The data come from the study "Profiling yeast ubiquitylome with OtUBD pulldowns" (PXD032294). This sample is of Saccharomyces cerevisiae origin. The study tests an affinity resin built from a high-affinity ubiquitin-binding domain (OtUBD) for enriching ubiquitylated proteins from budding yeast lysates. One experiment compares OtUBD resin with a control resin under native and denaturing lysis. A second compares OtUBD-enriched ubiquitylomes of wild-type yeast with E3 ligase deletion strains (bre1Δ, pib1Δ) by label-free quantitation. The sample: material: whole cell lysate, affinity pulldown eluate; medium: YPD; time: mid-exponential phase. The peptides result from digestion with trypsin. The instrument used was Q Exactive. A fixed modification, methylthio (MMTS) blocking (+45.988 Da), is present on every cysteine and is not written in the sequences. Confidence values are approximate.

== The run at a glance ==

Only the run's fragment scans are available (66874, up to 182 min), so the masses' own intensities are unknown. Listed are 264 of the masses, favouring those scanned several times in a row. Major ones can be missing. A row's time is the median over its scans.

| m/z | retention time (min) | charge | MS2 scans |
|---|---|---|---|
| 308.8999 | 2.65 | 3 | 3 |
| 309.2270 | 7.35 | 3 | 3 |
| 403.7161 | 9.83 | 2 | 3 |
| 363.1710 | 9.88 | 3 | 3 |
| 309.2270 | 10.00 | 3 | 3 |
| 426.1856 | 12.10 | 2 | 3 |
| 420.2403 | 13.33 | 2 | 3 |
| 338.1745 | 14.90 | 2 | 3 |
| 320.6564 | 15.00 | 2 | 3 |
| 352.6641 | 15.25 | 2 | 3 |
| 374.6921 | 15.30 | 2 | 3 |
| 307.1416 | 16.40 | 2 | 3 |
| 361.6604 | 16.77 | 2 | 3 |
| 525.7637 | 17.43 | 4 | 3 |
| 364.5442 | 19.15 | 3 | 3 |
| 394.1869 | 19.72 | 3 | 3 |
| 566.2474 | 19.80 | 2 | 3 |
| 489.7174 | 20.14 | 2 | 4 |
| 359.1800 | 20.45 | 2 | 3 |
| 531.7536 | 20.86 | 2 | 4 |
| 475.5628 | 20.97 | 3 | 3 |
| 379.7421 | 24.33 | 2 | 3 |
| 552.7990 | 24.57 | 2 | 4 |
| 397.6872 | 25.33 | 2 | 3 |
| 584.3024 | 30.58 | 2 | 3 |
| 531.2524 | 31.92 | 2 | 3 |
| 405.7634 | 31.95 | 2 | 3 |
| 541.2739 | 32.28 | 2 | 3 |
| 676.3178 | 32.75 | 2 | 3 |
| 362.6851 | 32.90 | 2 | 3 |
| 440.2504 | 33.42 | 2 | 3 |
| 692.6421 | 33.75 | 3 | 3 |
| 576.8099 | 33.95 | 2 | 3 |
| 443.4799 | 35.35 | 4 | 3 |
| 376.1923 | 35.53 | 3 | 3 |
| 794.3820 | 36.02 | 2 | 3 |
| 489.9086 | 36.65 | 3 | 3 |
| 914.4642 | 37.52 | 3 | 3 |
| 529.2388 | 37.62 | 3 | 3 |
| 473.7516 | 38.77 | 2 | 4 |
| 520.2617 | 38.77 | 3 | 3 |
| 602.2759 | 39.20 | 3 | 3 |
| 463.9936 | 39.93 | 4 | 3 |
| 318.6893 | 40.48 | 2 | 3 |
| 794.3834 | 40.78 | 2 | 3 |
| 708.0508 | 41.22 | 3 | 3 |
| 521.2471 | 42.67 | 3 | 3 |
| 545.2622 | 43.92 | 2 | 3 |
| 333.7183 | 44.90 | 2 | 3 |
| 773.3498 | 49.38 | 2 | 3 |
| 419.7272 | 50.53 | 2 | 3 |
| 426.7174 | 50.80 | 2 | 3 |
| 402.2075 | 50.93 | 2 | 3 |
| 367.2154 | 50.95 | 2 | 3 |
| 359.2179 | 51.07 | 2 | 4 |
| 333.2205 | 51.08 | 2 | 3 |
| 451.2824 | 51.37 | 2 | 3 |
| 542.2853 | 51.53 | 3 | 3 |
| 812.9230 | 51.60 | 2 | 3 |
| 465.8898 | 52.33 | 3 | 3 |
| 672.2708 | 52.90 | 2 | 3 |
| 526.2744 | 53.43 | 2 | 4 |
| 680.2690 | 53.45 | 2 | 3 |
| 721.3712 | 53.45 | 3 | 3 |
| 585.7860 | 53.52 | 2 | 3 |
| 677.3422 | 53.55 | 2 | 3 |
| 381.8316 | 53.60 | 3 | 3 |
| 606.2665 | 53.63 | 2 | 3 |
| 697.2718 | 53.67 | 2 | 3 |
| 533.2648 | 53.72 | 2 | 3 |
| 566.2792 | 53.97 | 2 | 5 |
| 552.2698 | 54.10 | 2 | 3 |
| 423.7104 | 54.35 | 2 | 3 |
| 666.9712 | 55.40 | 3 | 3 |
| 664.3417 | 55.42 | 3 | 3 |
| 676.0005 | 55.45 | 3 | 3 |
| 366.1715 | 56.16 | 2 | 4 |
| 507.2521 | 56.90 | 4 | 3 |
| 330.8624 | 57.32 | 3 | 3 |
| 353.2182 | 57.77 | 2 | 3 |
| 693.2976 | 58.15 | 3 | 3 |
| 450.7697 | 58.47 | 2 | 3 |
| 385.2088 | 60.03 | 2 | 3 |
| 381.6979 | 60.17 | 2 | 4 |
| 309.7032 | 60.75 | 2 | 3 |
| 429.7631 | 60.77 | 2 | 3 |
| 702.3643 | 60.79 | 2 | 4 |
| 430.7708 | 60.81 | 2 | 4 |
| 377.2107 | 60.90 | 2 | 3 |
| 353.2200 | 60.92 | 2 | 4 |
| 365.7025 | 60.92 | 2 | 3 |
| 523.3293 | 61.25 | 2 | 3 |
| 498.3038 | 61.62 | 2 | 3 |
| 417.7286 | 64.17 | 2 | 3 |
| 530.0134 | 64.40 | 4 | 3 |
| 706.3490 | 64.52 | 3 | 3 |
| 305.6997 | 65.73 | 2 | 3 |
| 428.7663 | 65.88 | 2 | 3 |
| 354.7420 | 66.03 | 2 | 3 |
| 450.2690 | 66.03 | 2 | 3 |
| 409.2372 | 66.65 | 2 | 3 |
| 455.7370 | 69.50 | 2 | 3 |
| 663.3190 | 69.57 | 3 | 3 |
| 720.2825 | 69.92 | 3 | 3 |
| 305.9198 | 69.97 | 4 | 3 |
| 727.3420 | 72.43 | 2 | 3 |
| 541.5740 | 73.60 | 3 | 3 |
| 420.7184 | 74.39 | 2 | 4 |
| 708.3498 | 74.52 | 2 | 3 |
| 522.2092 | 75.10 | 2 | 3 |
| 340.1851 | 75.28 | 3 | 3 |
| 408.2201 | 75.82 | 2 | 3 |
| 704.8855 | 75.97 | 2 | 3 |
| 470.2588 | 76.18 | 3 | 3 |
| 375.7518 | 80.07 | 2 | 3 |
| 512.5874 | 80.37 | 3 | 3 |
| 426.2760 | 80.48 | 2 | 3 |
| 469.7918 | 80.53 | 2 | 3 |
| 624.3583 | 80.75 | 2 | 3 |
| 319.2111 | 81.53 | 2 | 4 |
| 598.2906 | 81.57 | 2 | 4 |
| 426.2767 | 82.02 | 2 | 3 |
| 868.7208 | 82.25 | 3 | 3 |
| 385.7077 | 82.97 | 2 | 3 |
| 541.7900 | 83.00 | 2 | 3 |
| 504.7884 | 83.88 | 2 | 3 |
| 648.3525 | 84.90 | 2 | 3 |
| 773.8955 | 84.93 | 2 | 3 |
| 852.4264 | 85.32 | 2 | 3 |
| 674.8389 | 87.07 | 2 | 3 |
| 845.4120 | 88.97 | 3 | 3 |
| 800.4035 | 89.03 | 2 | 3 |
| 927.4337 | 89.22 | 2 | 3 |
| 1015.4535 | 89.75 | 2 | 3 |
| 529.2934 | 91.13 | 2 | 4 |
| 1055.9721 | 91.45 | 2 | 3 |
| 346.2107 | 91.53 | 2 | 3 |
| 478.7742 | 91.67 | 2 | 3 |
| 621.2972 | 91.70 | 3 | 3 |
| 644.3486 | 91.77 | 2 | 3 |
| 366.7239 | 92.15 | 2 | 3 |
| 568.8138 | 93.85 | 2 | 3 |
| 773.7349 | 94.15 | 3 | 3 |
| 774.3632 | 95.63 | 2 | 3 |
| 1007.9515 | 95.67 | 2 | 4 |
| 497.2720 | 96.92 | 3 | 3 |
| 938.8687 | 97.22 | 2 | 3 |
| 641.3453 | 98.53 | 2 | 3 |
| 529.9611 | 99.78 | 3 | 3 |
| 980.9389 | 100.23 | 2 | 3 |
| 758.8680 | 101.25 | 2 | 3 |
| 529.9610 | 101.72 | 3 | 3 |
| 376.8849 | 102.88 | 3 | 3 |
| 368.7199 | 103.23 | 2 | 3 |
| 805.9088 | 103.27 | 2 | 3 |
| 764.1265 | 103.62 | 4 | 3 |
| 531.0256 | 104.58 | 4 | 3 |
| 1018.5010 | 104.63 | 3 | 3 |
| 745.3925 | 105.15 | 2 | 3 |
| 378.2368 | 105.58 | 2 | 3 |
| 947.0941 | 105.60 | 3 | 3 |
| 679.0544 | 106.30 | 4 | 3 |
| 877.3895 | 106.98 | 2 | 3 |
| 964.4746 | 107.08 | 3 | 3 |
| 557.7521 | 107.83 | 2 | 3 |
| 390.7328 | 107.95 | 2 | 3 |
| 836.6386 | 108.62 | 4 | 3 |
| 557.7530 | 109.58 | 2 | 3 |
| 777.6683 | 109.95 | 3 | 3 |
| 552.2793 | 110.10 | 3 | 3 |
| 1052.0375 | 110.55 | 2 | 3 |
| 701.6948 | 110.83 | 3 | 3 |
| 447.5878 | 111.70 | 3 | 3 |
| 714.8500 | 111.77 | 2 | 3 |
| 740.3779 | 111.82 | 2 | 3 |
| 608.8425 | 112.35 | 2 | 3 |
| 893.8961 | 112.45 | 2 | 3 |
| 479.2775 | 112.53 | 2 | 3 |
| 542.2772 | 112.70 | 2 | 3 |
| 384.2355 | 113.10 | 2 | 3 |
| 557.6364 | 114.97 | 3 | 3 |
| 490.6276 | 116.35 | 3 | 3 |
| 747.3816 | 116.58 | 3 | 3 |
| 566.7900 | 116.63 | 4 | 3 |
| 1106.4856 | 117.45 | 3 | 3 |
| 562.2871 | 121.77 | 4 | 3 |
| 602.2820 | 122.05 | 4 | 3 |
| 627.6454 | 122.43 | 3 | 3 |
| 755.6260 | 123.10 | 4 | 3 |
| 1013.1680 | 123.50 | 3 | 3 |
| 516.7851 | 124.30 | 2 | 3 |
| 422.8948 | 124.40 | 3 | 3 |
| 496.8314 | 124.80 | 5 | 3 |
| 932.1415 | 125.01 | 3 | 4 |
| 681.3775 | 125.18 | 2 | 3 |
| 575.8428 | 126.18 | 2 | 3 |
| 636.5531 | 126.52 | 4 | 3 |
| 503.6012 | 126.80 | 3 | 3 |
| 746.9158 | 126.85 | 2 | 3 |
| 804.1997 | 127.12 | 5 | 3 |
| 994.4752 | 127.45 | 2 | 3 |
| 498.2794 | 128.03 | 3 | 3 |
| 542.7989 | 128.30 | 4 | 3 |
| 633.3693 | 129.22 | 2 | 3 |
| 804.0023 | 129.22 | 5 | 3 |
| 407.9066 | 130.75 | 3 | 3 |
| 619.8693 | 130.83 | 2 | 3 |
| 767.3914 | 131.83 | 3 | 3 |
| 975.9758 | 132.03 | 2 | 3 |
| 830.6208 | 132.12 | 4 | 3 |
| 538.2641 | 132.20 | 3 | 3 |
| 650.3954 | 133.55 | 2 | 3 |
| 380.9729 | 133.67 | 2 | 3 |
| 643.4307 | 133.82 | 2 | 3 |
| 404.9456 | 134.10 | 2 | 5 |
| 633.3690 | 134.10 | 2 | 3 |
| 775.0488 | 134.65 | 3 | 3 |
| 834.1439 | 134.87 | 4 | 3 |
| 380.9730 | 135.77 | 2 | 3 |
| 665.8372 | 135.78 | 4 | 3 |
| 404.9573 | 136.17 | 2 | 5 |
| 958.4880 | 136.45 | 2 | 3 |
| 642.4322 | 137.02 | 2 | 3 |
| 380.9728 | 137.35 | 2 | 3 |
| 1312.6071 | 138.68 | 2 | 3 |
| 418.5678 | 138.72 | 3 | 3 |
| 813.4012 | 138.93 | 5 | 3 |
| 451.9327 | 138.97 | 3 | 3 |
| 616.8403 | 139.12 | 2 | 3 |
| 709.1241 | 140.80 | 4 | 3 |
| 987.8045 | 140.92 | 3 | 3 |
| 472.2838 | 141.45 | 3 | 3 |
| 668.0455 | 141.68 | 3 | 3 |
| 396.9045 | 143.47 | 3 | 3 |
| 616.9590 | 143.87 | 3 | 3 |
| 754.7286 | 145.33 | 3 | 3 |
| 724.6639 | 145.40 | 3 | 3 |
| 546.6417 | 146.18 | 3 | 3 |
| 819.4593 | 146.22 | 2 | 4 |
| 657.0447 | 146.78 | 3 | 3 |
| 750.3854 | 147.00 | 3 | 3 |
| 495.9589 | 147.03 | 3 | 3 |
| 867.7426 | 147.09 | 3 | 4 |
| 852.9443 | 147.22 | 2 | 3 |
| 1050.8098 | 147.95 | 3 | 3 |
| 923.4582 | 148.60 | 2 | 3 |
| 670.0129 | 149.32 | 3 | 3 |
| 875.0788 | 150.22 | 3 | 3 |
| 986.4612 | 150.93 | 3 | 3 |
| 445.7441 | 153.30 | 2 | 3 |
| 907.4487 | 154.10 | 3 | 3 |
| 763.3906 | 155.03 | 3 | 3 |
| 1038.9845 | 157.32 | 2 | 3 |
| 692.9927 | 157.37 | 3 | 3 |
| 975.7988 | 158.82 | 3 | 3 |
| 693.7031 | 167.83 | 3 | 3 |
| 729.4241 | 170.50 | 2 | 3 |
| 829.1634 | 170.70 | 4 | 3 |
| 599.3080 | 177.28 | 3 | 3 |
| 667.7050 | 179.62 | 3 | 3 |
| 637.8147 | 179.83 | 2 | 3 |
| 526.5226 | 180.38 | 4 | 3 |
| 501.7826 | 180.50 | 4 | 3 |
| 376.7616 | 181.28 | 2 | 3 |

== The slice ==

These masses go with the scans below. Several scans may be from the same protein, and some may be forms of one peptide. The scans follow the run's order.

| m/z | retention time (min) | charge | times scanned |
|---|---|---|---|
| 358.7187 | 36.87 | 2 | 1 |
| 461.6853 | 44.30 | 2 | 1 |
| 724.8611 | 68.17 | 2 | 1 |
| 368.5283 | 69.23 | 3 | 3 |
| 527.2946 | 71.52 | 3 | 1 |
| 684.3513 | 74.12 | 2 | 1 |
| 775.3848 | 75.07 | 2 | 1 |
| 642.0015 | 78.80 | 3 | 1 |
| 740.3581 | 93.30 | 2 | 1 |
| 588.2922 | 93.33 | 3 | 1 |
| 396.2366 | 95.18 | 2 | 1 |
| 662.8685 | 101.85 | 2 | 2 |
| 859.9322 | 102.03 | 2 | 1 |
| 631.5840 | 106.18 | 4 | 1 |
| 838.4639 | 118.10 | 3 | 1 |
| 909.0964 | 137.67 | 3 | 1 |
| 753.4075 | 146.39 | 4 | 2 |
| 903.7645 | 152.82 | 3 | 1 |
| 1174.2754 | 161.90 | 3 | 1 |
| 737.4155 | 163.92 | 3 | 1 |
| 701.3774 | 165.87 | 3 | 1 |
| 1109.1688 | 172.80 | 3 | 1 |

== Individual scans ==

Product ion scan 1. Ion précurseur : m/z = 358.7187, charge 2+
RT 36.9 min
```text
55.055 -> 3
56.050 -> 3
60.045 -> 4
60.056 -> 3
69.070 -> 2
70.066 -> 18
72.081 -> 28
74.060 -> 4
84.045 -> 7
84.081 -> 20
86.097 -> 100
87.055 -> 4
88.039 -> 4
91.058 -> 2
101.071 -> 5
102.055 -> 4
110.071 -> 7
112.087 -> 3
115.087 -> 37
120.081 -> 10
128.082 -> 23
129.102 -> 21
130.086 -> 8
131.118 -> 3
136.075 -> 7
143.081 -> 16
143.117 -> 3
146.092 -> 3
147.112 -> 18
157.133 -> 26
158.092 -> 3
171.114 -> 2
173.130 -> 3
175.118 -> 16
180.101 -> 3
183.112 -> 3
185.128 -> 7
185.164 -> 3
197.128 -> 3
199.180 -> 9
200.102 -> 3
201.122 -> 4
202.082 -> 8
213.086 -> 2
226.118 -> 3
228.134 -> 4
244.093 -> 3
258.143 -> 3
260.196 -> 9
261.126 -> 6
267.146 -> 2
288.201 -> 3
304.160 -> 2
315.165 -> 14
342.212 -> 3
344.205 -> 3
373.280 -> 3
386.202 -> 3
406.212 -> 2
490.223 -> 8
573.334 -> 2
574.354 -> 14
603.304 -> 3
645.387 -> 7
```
Fragment assignments:
y1 147.11
y2 260.20
y3 373.28
y5 574.35
y6 645.39
b2 143.08
y1-18 129.10
y1-17 130.09
a2 115.09
internal SNL 315.17
internal ASNL 386.20
imm. S 60.05
imm. K-17 84.08
imm. L/I 86.10
imm. N 87.06
Match: AASNLIK - probable
From: SED5-binding protein 2 (SFB2, P53953)

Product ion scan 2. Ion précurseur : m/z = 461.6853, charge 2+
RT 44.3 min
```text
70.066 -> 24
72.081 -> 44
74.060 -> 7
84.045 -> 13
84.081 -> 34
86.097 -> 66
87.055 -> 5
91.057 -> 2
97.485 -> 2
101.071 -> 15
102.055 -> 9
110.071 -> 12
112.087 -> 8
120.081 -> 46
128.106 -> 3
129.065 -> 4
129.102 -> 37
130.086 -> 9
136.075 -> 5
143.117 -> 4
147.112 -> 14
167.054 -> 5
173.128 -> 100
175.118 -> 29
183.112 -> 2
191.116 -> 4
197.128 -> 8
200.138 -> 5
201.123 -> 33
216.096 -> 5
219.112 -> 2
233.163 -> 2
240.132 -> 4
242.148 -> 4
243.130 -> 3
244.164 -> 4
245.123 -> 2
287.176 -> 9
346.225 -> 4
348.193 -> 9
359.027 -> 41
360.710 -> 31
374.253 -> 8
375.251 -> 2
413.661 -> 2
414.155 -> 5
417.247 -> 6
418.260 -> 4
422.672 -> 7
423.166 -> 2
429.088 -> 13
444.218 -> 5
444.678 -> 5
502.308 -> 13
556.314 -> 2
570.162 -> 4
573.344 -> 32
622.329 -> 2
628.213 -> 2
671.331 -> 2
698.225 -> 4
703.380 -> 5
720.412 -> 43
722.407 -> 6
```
Fragment assignments: none
Match: not identified

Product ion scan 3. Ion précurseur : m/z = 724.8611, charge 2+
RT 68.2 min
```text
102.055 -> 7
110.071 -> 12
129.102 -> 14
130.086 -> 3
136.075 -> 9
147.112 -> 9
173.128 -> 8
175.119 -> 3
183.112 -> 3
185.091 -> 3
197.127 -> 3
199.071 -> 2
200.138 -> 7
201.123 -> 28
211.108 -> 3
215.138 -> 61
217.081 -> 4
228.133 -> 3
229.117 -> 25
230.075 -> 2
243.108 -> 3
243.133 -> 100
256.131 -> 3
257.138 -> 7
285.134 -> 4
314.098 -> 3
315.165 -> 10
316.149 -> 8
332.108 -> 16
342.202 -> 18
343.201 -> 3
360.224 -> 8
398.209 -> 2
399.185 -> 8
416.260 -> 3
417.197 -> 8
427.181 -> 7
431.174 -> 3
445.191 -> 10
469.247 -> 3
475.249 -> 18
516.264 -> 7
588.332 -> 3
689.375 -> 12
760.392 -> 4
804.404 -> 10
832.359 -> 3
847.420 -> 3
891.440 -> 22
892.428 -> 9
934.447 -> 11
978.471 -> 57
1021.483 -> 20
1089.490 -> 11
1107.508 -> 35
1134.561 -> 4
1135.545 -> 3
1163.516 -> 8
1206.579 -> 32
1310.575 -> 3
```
Fragment assignments:
y1 147.11
y3 360.22
y4 475.25
y5 588.33
y6 689.38
y7 804.40
y8 891.44
y9 978.47
y10 1107.51
y11 1206.58
b2 243.13
b3 342.20
b10 1089.49
y1-18 129.10
y1-17 130.09
y3-17 343.20
a2 215.14
internal ES-18 199.07
internal EV-28 201.12
internal EV-18 211.11
internal ES 217.08
internal EV 229.12
internal DN 230.08
internal VES 316.15
internal SDTI 417.20
internal EVES 445.19
imm. E 102.06
Match: LEVESSDTIDNVK - confident
From: Ubiquitin-ribosomal protein eL40A fusion protein (RPL40A, P0CH08) (or a close relative)

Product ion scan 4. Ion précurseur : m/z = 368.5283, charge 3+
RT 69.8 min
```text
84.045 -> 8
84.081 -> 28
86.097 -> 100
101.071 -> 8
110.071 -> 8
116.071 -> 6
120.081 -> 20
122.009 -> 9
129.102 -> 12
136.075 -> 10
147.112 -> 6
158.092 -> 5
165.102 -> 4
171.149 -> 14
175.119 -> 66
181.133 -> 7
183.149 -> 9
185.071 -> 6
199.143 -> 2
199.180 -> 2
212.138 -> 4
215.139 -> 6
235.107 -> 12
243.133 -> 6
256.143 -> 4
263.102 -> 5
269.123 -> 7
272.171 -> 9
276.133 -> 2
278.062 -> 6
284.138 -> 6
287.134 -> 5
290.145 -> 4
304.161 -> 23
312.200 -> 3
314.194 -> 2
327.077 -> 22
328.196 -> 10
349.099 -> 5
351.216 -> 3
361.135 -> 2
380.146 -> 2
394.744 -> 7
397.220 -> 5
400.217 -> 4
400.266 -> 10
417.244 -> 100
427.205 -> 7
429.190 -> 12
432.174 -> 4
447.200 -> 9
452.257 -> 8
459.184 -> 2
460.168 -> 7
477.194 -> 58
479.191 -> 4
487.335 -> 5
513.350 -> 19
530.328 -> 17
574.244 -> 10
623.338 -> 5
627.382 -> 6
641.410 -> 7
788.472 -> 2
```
Fragment assignments:
y1 175.12
y2 304.16
y3 417.24
y4 530.33
y5 627.38
y5^2 314.19
b3 328.20
b4 477.19
b5 574.24
y1-17 158.09
y2-17 287.13
y3-17 400.22
b4-18 459.18
b4-17 460.17
internal IE-28 215.14
internal IE 243.13
internal QC 278.06
internal AQC 349.10
imm. E-18 84.05
imm. K-17 84.08
imm. L/I 86.10
imm. Q 101.07
Match: KAQCPIIER - confident
From: Small ribosomal subunit protein uS7 (RPS5, P26783)

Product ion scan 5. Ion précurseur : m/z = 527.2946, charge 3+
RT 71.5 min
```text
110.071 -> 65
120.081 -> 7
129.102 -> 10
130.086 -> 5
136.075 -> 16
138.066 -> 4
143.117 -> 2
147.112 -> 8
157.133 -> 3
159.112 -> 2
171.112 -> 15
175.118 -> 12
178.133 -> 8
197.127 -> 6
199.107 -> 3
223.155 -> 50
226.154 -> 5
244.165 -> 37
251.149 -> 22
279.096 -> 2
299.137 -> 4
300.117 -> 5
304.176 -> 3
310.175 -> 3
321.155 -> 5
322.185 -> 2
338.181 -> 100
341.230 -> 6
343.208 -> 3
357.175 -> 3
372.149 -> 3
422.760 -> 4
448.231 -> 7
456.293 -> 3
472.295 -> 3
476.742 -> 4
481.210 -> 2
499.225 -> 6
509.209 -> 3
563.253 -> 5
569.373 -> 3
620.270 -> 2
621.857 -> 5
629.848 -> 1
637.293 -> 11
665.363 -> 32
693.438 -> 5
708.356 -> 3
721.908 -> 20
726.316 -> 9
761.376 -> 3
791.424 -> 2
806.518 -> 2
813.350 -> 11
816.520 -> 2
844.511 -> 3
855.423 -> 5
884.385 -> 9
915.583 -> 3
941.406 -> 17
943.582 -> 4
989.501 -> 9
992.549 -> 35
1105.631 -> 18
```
Fragment assignments:
y1 175.12
y2 338.18
y5 637.29
y9 989.50
y11^2 629.85
y12^2 665.36
y13^2 721.91
b2 251.15
b3 322.19
b8 844.51
b8^2 422.76
b9 943.58
b9^2 472.30
y2-17 321.16
y5-17 620.27
b3-18 304.18
a2 223.16
a8 816.52
a9 915.58
internal VP 197.13
internal DY 279.10
internal PSD 300.12
internal ALR 341.23
imm. H 110.07
imm. Y 136.08
Match: HIALRPGVVPSDYR - confident
From: SED5-binding protein 2 (SFB2, P53953)

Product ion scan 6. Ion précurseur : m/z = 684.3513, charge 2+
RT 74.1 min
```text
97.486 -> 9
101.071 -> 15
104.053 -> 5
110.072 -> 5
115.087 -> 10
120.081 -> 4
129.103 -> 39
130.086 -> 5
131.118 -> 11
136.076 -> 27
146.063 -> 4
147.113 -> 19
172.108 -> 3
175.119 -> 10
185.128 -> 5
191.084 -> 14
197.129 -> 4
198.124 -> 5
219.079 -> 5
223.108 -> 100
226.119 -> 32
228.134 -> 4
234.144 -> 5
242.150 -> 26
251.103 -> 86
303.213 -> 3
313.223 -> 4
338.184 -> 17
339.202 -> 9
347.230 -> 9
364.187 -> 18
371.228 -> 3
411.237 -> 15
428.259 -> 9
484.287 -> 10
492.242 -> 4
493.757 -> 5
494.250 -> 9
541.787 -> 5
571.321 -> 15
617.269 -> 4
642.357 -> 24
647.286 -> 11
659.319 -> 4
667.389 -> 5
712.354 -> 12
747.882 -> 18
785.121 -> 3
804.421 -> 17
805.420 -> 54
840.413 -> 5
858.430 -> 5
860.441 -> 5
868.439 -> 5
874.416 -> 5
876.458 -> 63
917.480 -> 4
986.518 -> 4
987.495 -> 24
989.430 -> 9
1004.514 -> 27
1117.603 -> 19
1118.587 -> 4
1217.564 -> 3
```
Fragment assignments:
y1 147.11
y3 347.23
y4 484.29
y5 571.32
y6 642.36
y7 805.42
y8 876.46
y9 1004.51
y10 1117.60
b2 251.10
b3 364.19
b4 492.24
y1-18 129.10
y1-17 130.09
y9-17 987.50
y9-18^2 493.76
y9-17^2 494.25
a2 223.11
internal LQ 242.15
internal HSL 338.18
imm. Q 101.07
imm. H 110.07
imm. Y 136.08
Match: SYLQAYASHSLK - confident
From: ATP-dependent RNA helicase HAS1 (HAS1, Q03532)

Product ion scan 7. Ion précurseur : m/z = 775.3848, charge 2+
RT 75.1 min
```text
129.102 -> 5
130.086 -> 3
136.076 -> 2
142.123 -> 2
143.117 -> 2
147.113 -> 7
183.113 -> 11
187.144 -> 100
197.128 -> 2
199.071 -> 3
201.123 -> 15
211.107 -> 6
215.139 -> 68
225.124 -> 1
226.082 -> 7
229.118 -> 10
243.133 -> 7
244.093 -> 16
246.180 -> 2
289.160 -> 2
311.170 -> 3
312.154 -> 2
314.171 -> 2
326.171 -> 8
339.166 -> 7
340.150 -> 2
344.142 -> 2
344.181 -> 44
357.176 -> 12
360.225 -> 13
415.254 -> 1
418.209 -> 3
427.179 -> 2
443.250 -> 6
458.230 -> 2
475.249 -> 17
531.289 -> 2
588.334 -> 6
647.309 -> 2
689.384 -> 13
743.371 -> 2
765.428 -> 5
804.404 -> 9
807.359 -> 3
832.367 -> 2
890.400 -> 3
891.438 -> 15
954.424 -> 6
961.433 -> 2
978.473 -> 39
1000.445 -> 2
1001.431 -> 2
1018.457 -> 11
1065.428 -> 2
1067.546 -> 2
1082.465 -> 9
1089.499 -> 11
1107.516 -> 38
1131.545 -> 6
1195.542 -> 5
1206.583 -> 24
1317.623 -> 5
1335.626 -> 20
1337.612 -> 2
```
Against scan 3, the neutral mass is about 101.05 Da heavier. Recurring here: scan 3's y4, y5, y6, y7, y8, y9, y10 and y11. Moved by the same mass: that scan's b2 to 344.18 (b3 here), b3 to 443.25 (b4 here).
Fragment assignments:
y1 147.11
y2 246.18
y3 360.23
y4 475.25
y5 588.33
y6 689.38
y7 804.40
y8 891.44
y9 978.47
y10 1107.52
y11 1206.58
y12 1335.63
b2 215.14
b3 344.18
b4 443.25
y1-18 129.10
y1-17 130.09
y10-18 1089.50
y12-18 1317.62
b2-18 197.13
b3-18 326.17
a2 187.14
a4 415.25
internal EV-28 201.12
internal EV-18 211.11
internal LE-18 225.12
internal EV 229.12
internal LE 243.13
Match: TLEVESSDTIDNVK - confident
From: Ubiquitin-ribosomal protein eL40A fusion protein (RPL40A, P0CH08) (or a close relative)

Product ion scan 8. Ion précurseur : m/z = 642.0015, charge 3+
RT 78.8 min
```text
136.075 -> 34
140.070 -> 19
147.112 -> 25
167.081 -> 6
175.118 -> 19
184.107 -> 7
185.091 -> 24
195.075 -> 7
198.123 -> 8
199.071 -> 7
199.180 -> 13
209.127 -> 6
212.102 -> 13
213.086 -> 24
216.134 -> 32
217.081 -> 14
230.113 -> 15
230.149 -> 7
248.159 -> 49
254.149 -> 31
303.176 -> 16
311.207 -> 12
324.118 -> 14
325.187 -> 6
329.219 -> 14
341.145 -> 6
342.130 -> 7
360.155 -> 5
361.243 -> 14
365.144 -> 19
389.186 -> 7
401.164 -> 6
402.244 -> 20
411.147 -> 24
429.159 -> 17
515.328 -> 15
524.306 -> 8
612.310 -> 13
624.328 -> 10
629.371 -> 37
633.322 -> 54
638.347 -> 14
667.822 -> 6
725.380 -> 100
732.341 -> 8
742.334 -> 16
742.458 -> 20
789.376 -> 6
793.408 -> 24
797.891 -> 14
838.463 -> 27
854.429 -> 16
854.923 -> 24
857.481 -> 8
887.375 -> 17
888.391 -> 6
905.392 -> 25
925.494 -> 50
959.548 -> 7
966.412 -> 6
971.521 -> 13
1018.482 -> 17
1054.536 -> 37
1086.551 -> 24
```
Fragment assignments:
y1 175.12
y2 303.18
y3 402.24
y4 515.33
y5 629.37
y6 742.46
y7 857.48
y8 971.52
y9 1086.55
y10^2 612.31
y13^2 797.89
y14^2 854.43
b2 216.13
b3 329.22
y11-18^2 667.82
y12-18^2 732.34
y13-17^2 789.38
b2-18 198.12
b3-18 311.21
Match: SKLLEEHDNDLNLVQR selected as M+1 - confident
From: Quinidine resistance protein 2 (QDR2, P40474)

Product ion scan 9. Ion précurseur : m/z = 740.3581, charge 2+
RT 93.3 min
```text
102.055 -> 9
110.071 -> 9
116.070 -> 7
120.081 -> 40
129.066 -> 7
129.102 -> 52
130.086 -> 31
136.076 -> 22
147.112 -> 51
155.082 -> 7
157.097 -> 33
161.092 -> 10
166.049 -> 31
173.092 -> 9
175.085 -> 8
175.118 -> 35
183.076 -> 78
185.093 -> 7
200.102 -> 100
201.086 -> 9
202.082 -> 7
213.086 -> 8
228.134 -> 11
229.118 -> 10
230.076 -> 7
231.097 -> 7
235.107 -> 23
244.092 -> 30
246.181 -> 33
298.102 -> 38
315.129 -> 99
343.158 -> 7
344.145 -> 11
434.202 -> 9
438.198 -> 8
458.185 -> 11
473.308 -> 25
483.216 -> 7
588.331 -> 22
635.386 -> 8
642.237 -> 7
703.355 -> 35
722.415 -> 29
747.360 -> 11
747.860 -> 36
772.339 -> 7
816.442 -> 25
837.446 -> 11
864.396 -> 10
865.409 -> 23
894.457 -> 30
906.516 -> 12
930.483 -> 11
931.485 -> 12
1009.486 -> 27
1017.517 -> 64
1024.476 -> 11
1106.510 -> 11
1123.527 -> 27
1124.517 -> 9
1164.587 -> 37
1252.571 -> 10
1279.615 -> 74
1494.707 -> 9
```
Fragment assignments:
y1 175.12
y5 635.39
y6 722.42
y7 837.45
y8 894.46
y9 1009.49
y10 1123.53
y11 1252.57
b2 157.10
b3 228.13
y10-17 1106.51
a2 129.10
imm. E 102.06
imm. F 120.08
Match: VGAENDGDSSLFLR - confident
From: SAGA complex subunit SPT7 (SPT7, P35177)
Apparently also in the isolation window: AQDFSNLDDNIVK, charge 2, m/z 739.86; its peaks: y1 147.11, b2 200.10, y2 246.18, b3 315.13, y4 473.31, y5 588.33, y6 703.36, y7 816.44, y8 930.48, y9 1017.52, y10 1164.59, y11 1279.62

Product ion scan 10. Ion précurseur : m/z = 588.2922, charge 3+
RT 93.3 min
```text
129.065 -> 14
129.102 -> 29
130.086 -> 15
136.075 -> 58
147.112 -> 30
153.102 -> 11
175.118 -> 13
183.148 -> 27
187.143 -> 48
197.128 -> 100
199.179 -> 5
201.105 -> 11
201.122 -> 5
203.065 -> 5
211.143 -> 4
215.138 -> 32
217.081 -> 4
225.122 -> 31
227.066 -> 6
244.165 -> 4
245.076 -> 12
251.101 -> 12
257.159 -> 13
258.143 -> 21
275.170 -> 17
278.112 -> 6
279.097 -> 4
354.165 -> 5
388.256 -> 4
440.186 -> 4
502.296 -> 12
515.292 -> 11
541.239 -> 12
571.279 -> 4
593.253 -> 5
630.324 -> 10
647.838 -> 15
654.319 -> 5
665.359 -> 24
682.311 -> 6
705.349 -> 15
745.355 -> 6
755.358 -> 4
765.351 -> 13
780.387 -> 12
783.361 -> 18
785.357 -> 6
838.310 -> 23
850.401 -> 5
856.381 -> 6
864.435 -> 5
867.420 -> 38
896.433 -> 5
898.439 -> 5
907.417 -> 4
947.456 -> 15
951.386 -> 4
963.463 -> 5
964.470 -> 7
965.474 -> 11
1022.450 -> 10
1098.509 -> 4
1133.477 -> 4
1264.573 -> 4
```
Fragment assignments:
y1 147.11
y2 275.17
y3 388.26
y4 502.30
y5 665.36
y6 780.39
y7 867.42
y11^2 647.84
y12^2 705.35
b2 225.12
b3 354.17
b6 682.31
b7 783.36
b10 1098.51
y1-18 129.10
y1-17 130.09
y2-18 257.16
y2-17 258.14
b7-18 765.35
b10-17^2 541.24
a2 197.13
a6 654.32
internal TL-28 187.14
internal LS 201.12
internal SD 203.07
internal TL 215.14
internal ED-28 217.08
internal ED-18 227.07
internal ED 245.08
internal DY-28 251.10
internal YN 278.11
internal DY 279.10
imm. Y 136.08
Match: (-17.03)-QLEDGRTLSDYNIQK - confident
From: Ubiquitin-ribosomal protein eL40A fusion protein (RPL40A, P0CH08) (or a close relative)

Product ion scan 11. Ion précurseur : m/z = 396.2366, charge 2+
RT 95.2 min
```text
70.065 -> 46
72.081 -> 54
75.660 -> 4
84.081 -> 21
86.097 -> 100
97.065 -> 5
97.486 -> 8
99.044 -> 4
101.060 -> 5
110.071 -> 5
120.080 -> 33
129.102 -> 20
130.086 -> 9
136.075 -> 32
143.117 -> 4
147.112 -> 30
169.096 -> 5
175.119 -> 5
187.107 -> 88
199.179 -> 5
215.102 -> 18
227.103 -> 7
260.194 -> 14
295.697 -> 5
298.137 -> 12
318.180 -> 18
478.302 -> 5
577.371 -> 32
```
Fragment assignments:
y1 147.11
y2 260.19
y4 478.30
y5 577.37
b2 215.10
y1-18 129.10
y1-17 130.09
a2 187.11
internal VFA 318.18
imm. V 72.08
imm. K-17 84.08
imm. L/I 86.10
imm. F 120.08
Match: DVVFALK - probable
From: Spindle pole body component SPC98 (SPC98, P53540)

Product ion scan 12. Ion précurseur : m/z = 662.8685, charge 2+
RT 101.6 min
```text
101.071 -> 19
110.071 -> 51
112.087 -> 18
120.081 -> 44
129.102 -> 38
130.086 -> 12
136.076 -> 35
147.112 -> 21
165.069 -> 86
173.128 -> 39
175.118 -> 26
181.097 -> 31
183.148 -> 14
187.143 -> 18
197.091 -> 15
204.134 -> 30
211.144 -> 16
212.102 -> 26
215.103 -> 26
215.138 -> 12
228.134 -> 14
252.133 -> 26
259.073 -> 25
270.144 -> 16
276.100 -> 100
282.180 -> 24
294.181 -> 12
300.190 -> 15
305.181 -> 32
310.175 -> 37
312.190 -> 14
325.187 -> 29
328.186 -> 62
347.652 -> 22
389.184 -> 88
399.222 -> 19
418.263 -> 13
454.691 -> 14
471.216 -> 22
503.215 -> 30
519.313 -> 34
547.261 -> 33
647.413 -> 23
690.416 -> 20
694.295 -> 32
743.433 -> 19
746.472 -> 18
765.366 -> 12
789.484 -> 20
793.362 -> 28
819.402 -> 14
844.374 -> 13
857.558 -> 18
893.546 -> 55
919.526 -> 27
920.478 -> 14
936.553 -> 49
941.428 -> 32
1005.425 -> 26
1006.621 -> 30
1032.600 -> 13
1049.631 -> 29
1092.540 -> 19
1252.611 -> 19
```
Fragment assignments:
y1 147.11
y2 204.13
y3 305.18
y4 418.26
y5 519.31
y6 690.42
y7 789.48
y8 936.55
y9 1049.63
b2 276.10
b3 389.18
y1-18 129.10
y1-17 130.09
y8-17 919.53
y9-17 1032.60
b2-64 212.10
b2-17 259.07
b3-64 325.19
imm. Q 101.07
imm. F 120.08
Match: M(+15.99)QIFVK(+43.01)TLTGK - probable
From: Ubiquitin-ribosomal protein eL40A fusion protein (RPL40A, P0CH08) (or a close relative)

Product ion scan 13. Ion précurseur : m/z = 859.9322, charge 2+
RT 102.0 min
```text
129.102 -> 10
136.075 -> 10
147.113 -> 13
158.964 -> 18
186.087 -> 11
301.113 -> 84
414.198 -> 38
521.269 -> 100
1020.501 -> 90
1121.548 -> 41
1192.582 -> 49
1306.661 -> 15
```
Fragment assignments:
y1 147.11
y4 521.27
y9 1020.50
y10 1121.55
y11 1192.58
b2 186.09
b3 301.11
b4 414.20
y1-18 129.10
imm. Y 136.08
Match: ANDILATPSDSLPNYK - confident
From: Spindle pole body component SPC98 (SPC98, P53540)

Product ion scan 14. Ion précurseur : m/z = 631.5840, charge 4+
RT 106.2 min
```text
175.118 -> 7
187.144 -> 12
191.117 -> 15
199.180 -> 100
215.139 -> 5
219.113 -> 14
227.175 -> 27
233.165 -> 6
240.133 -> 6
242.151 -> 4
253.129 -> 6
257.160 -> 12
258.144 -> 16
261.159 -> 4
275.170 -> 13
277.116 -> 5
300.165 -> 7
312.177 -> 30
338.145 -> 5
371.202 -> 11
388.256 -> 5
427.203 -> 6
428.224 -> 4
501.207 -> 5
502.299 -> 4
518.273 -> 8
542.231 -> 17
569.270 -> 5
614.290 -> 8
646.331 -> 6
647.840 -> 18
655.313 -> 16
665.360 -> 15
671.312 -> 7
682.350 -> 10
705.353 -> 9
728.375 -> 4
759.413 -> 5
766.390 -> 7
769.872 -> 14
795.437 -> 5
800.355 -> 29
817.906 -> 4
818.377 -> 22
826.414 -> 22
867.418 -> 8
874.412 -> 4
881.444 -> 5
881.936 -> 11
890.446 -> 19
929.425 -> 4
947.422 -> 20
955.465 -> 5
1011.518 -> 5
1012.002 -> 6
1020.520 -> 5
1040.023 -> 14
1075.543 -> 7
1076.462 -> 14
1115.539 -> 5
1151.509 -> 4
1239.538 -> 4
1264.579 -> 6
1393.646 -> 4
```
Relative to scan 10, the neutral mass is about 760.45 Da heavier. The peaks in common include that scan's y2, y3, y5, y7, y11^2 and y12^2.
Fragment assignments:
y2 275.17
y3 388.26
y5 665.36
y7 867.42
y11^2 647.84
y12^2 705.35
y13^2 769.87
y14^2 826.41
y15^2 890.45
y17^2 1040.02
y18^2 1075.54
y19^3 766.39
b2 227.18
b5 502.30
b17^2 1011.52
y2-18 257.16
y2-17 258.14
y14-17^2 817.91
y15-18^2 881.44
y15-17^2 881.94
a2 199.18
internal TL-28 187.14
internal FA-28 191.12
internal TL 215.14
internal FA 219.11
internal IF-28 233.17
internal QL 242.15
internal IF 261.16
Match: LIFAGK(+114.03)QLEDGRTLSDYNIQK - probable
From: Ubiquitin-ribosomal protein eL40A fusion protein (RPL40A, P0CH08) (or a close relative)

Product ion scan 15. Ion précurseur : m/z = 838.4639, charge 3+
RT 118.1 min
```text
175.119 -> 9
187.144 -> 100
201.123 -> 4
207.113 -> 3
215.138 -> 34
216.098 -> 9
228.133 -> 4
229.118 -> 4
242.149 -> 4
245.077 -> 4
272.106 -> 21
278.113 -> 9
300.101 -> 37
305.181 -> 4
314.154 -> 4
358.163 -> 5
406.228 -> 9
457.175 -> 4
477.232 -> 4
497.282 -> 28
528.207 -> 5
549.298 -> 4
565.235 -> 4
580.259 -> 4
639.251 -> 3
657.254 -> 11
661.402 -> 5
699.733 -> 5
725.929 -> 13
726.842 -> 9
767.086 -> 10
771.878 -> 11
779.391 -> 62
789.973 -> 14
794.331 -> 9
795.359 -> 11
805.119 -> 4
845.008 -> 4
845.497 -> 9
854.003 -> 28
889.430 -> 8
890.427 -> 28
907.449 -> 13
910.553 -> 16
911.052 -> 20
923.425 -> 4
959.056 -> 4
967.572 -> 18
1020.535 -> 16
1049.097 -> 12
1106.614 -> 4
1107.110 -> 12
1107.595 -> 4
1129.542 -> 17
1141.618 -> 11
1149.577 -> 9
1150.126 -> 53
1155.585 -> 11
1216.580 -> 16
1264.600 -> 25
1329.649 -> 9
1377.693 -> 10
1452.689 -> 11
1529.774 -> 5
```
Fragment assignments: none
Match: no confident match

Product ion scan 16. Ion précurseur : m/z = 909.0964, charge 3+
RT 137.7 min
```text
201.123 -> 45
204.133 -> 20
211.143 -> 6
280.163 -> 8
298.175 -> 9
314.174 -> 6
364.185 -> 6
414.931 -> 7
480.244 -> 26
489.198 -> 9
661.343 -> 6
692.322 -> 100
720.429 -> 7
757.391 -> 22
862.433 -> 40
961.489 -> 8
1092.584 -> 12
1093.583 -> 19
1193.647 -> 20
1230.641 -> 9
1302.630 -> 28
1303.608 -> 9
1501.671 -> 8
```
Fragment assignments:
y2 204.13
y4 480.24
y6 692.32
y8 862.43
y9 961.49
b2 201.12
b3 364.19
internal LP 211.14
internal PTV-18 280.16
internal PTV 298.18
internal PDFE 489.20
Match: SIYPTVYSLHDM(+15.99)PDEVGLPDFEGK - probable
From: SED5-binding protein 2 (SFB2, P53953)

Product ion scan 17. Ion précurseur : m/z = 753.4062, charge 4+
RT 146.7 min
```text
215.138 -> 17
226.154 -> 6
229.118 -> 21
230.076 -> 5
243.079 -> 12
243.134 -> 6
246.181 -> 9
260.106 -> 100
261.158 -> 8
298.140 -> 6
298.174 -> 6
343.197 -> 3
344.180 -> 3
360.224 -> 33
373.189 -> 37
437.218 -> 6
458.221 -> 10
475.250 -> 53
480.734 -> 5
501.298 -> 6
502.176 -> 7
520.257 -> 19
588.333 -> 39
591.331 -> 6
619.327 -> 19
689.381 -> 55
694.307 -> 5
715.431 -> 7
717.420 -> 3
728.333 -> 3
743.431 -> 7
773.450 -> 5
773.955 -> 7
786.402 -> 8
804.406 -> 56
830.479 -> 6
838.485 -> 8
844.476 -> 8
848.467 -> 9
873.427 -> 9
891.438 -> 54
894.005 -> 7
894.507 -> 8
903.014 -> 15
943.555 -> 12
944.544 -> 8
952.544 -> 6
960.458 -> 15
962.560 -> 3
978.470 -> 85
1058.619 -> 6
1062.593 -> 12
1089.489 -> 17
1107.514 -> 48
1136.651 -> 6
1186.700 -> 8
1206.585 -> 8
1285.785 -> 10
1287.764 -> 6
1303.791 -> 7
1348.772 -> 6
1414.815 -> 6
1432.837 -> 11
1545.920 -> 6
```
Compared with scan 7, this peptide measures about 1460.84 Da heavier. The peaks in common include scan 7's y4, y5, y6, y7, y8, y9, y10 and y11.
Fragment assignments:
y2 246.18
y3 360.22
y4 475.25
y5 588.33
y6 689.38
y7 804.41
y8 891.44
y9 978.47
y10 1107.51
y11 1206.59
b2 260.11
b3 373.19
b4 520.26
b5 619.33
b7 848.47
b9 1062.59
b12 1348.77
b15^2 838.49
b16^2 903.01
b17^2 952.54
y3-17 343.20
y4-17 458.22
y7-18 786.40
y8-18 873.43
y8-18^2 437.22
y9-18 960.46
y9-18^2 480.73
b2-17 243.08
b16-18^2 894.01
b16-17^2 894.51
a5 591.33
internal TL 215.14
internal EV 229.12
internal DN 230.08
internal LE 243.13
internal IF 261.16
internal TLE 344.18
Match: MQIFVKTLTGKTITLEVESSDTIDNVK - confident
From: Ubiquitin-ribosomal protein eL40A fusion protein (RPL40A, P0CH08) (or a close relative)

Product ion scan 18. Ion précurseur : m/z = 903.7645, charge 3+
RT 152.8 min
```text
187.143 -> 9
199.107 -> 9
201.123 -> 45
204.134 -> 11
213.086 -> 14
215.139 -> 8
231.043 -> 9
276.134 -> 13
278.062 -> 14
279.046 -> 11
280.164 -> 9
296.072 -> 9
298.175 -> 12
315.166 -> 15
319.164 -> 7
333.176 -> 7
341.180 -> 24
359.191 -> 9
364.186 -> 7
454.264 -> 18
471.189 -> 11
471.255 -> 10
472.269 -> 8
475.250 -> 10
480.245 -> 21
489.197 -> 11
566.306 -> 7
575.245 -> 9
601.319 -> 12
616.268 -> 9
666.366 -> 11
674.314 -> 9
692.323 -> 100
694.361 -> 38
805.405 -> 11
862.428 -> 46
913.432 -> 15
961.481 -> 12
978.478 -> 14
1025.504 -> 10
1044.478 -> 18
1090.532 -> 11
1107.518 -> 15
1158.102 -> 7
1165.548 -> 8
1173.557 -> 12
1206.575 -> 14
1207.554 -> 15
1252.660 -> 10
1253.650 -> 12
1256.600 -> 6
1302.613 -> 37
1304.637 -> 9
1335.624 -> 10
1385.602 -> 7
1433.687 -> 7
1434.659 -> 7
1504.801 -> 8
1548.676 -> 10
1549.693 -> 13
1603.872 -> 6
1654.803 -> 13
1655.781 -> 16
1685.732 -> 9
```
Compared with scan 16, the neutral mass is about 16.00 Da lighter. Shared peaks include that scan's b2, b3, y2, y4, y6 and y8.
Fragment assignments:
y2 204.13
y3 333.18
y4 480.25
y6 692.32
y7 805.41
y8 862.43
y10 1090.53
y12 1302.61
y14 1548.68
y15 1685.73
y21^2 1173.56
b2 201.12
b3 364.19
y3-18 315.17
y6-18 674.31
internal PT 199.11
internal PD 213.09
internal PTV-18 280.16
internal PTV 298.18
internal IYPT 475.25
internal PDFE 489.20
Match: SIYPTVYSLHDMPDEVGLPDFEGK - confident
From: SED5-binding protein 2 (SFB2, P53953)

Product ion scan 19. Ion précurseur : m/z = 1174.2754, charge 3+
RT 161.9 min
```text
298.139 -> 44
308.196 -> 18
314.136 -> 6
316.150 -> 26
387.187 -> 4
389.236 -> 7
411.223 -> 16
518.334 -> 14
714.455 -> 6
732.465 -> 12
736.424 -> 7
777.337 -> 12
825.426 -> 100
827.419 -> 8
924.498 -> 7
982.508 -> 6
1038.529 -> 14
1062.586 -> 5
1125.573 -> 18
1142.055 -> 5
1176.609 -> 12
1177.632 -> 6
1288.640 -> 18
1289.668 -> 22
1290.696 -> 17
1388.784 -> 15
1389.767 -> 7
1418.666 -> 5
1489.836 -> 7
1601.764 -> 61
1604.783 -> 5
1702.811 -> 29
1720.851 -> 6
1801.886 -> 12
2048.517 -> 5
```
Fragment assignments:
y6 825.43
y7 924.50
y8 1038.53
y9 1125.57
y10 1288.64
y13 1601.76
y14 1702.81
y15 1801.89
b3 316.15
b7 736.42
b3-18 298.14
b4-18 411.22
internal LPP 308.20
internal PSE 314.14
internal PPLPI 518.33
Match: DLSLPPLPITISQDNIVTPSEYSNVPYQYVR selected as M+2 - probable
From: SED5-binding protein 2 (SFB2, P53953)

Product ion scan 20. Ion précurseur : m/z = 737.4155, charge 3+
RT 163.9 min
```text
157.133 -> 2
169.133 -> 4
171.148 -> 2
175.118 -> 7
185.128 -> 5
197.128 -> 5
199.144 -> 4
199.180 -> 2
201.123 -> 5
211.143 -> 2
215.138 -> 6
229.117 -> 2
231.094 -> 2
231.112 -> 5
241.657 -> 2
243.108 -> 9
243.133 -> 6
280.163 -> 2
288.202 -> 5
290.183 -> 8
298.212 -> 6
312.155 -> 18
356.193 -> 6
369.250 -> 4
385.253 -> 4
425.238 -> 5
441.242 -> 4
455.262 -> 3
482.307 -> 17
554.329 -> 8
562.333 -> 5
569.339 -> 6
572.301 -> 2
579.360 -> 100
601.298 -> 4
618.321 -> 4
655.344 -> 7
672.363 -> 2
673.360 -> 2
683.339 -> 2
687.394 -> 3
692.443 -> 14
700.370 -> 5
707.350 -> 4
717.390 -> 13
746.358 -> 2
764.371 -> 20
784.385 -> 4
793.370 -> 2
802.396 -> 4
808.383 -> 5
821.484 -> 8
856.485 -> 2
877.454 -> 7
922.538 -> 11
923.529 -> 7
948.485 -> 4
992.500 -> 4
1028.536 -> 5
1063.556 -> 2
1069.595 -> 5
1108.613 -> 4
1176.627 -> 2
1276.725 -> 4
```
Fragment assignments:
y1 175.12
y2 288.20
y3 385.25
y4 482.31
y4^2 241.66
y5 579.36
y5^2 290.18
y6 692.44
y7 821.48
y8 922.54
y9 1069.60
b2 199.14
b4 441.24
b5 554.33
b6 717.39
b9 1028.54
y5-17 562.33
b6-17 700.37
a2 171.15
internal PV-28 169.13
internal PV 197.13
internal DL-28 201.12
internal LP 211.14
internal EL-28 215.14
internal DL 229.12
internal TE 231.09
internal NQ 243.11
internal EL 243.13
internal PVD 312.16
internal NQL 356.19
internal PVDL 425.24
internal VNQL 455.26
Match: VVNQLYPVDLFTELPPPIR - confident
From: SED5-binding protein 2 (SFB2, P53953)

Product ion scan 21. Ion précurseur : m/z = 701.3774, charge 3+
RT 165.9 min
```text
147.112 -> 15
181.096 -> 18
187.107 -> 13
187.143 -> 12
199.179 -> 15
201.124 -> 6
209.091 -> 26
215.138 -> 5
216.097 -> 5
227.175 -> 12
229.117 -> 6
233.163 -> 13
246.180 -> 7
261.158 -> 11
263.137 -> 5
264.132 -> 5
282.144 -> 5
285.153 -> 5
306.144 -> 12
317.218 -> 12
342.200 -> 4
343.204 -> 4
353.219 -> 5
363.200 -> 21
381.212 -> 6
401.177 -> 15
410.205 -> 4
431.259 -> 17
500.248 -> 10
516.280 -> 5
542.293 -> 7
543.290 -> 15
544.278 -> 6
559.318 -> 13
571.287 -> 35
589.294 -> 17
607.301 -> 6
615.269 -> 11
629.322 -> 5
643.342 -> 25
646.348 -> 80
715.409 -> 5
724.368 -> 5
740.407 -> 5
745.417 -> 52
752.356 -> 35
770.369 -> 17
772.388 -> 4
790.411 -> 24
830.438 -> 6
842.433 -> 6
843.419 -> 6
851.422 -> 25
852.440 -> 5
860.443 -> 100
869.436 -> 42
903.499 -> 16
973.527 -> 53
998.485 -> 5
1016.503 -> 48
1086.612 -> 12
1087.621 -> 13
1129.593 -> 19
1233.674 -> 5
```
Fragment assignments:
y1 147.11
y2 246.18
y3 317.22
y4 431.26
y5 559.32
y6 646.35
y7 745.42
y8 860.44
y9 973.53
y10 1086.61
y11 1233.67
b6 607.30
b7 770.37
b8 869.44
b9 1016.50
b10 1129.59
y5-17 542.29
y6-17 629.32
y8-18 842.43
y8-17 843.42
b2-18 209.09
b3-18 306.14
b6-18 589.29
b7-18 752.36
b8-18 851.42
b9-18 998.49
internal SV 187.11
internal LL-28 199.18
internal LD-28 201.12
internal SQ 216.10
internal LL 227.18
internal LD 229.12
internal FL-28 233.16
internal FL 261.16
internal VY 263.14
internal PPS-18 264.13
internal PPS 282.14
internal NAV 285.15
internal LLD 342.20
internal PPSV 381.21
internal SQNA 401.18
internal YVF 410.21
internal PPSVY 544.28
internal PPSVYV 643.34
y10 iso1 1087.62
Match: EPPPSVYVFLLDVSQNAVK - confident
From: SED5-binding protein 2 (SFB2, P53953)

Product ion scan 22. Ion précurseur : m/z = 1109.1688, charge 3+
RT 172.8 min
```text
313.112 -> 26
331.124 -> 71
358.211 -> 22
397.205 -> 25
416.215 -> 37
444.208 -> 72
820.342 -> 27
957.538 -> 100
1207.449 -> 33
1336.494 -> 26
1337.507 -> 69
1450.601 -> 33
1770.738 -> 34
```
Fragment assignments:
y6 820.34
y9 1207.45
y10 1336.49
y14 1770.74
b3 331.12
b4 444.21
b3-18 313.11
a4 416.22
internal PFL 358.21
y10 iso1 1337.51
Match: DTNIFIDDPFLYVGTYLEEEEEEEEER selected as M+2 - possible
From: Vacuolar membrane protein YNL058C (YNL058C, P53947), if the peptide is right

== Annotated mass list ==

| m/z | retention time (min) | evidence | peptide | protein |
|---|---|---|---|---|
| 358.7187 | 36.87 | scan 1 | AASNLIK | SFB2 |
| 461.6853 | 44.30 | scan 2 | unassigned | - |
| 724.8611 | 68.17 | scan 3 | LEVESSDTIDNVK | RPL40A (or a close relative) |
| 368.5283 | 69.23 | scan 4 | KAQCPIIER | RPS5 |
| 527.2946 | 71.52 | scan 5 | HIALRPGVVPSDYR | SFB2 |
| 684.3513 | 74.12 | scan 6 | SYLQAYASHSLK | HAS1 |
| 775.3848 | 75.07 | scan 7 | TLEVESSDTIDNVK | RPL40A (or a close relative) |
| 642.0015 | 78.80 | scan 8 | SKLLEEHDNDLNLVQR selected as M+1 | QDR2 |
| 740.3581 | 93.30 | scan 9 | VGAENDGDSSLFLR | SPT7 |
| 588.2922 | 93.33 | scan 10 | (-17.03)-QLEDGRTLSDYNIQK | RPL40A (or a close relative) |
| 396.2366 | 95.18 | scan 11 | DVVFALK | SPC98 |
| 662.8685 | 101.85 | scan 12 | M(+15.99)QIFVK(+43.01)TLTGK | RPL40A (or a close relative) |
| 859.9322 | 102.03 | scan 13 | ANDILATPSDSLPNYK | SPC98 |
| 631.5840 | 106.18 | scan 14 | LIFAGK(+114.03)QLEDGRTLSDYNIQK | RPL40A (or a close relative) |
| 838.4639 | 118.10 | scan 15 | unassigned | - |
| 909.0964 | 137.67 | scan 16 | SIYPTVYSLHDM(+15.99)PDEVGLPDFEGK | SFB2 |
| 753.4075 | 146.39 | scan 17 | MQIFVKTLTGKTITLEVESSDTIDNVK | RPL40A (or a close relative) |
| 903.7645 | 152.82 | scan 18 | SIYPTVYSLHDMPDEVGLPDFEGK | SFB2 |
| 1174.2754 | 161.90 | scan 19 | DLSLPPLPITISQDNIVTPSEYSNVPYQYVR selected as M+2 | SFB2 |
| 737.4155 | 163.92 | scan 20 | VVNQLYPVDLFTELPPPIR | SFB2 |
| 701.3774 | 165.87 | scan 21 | EPPPSVYVFLLDVSQNAVK | SFB2 |
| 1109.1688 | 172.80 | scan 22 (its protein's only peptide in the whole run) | DTNIFIDDPFLYVGTYLEEEEEEEEER selected as M+2 (uncertain) | YNL058C, if the peptide is right (rests on one peptide) |

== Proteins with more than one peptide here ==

- Scans 1, 5, 16, 18, 19, 20 and 21: 6 peptides of SED5-binding protein 2 (SFB2, P53953). These scans cover residues 67-116, 233-251, 386-392, 676-689 and 707-730 of its 876 residues.
- Scans 3, 7, 10, 12, 14 and 17: 6 peptides of Ubiquitin-ribosomal protein eL40A fusion protein (RPL40A, P0CH08). These scans cover residues 1-27 and 43-63 of its 128 residues. Each could also come from a close relative.
- Scans 11 and 13: 2 peptides of Spindle pole body component SPC98 (SPC98, P53540). These scans cover residues 472-478 and 496-511 of its 846 residues.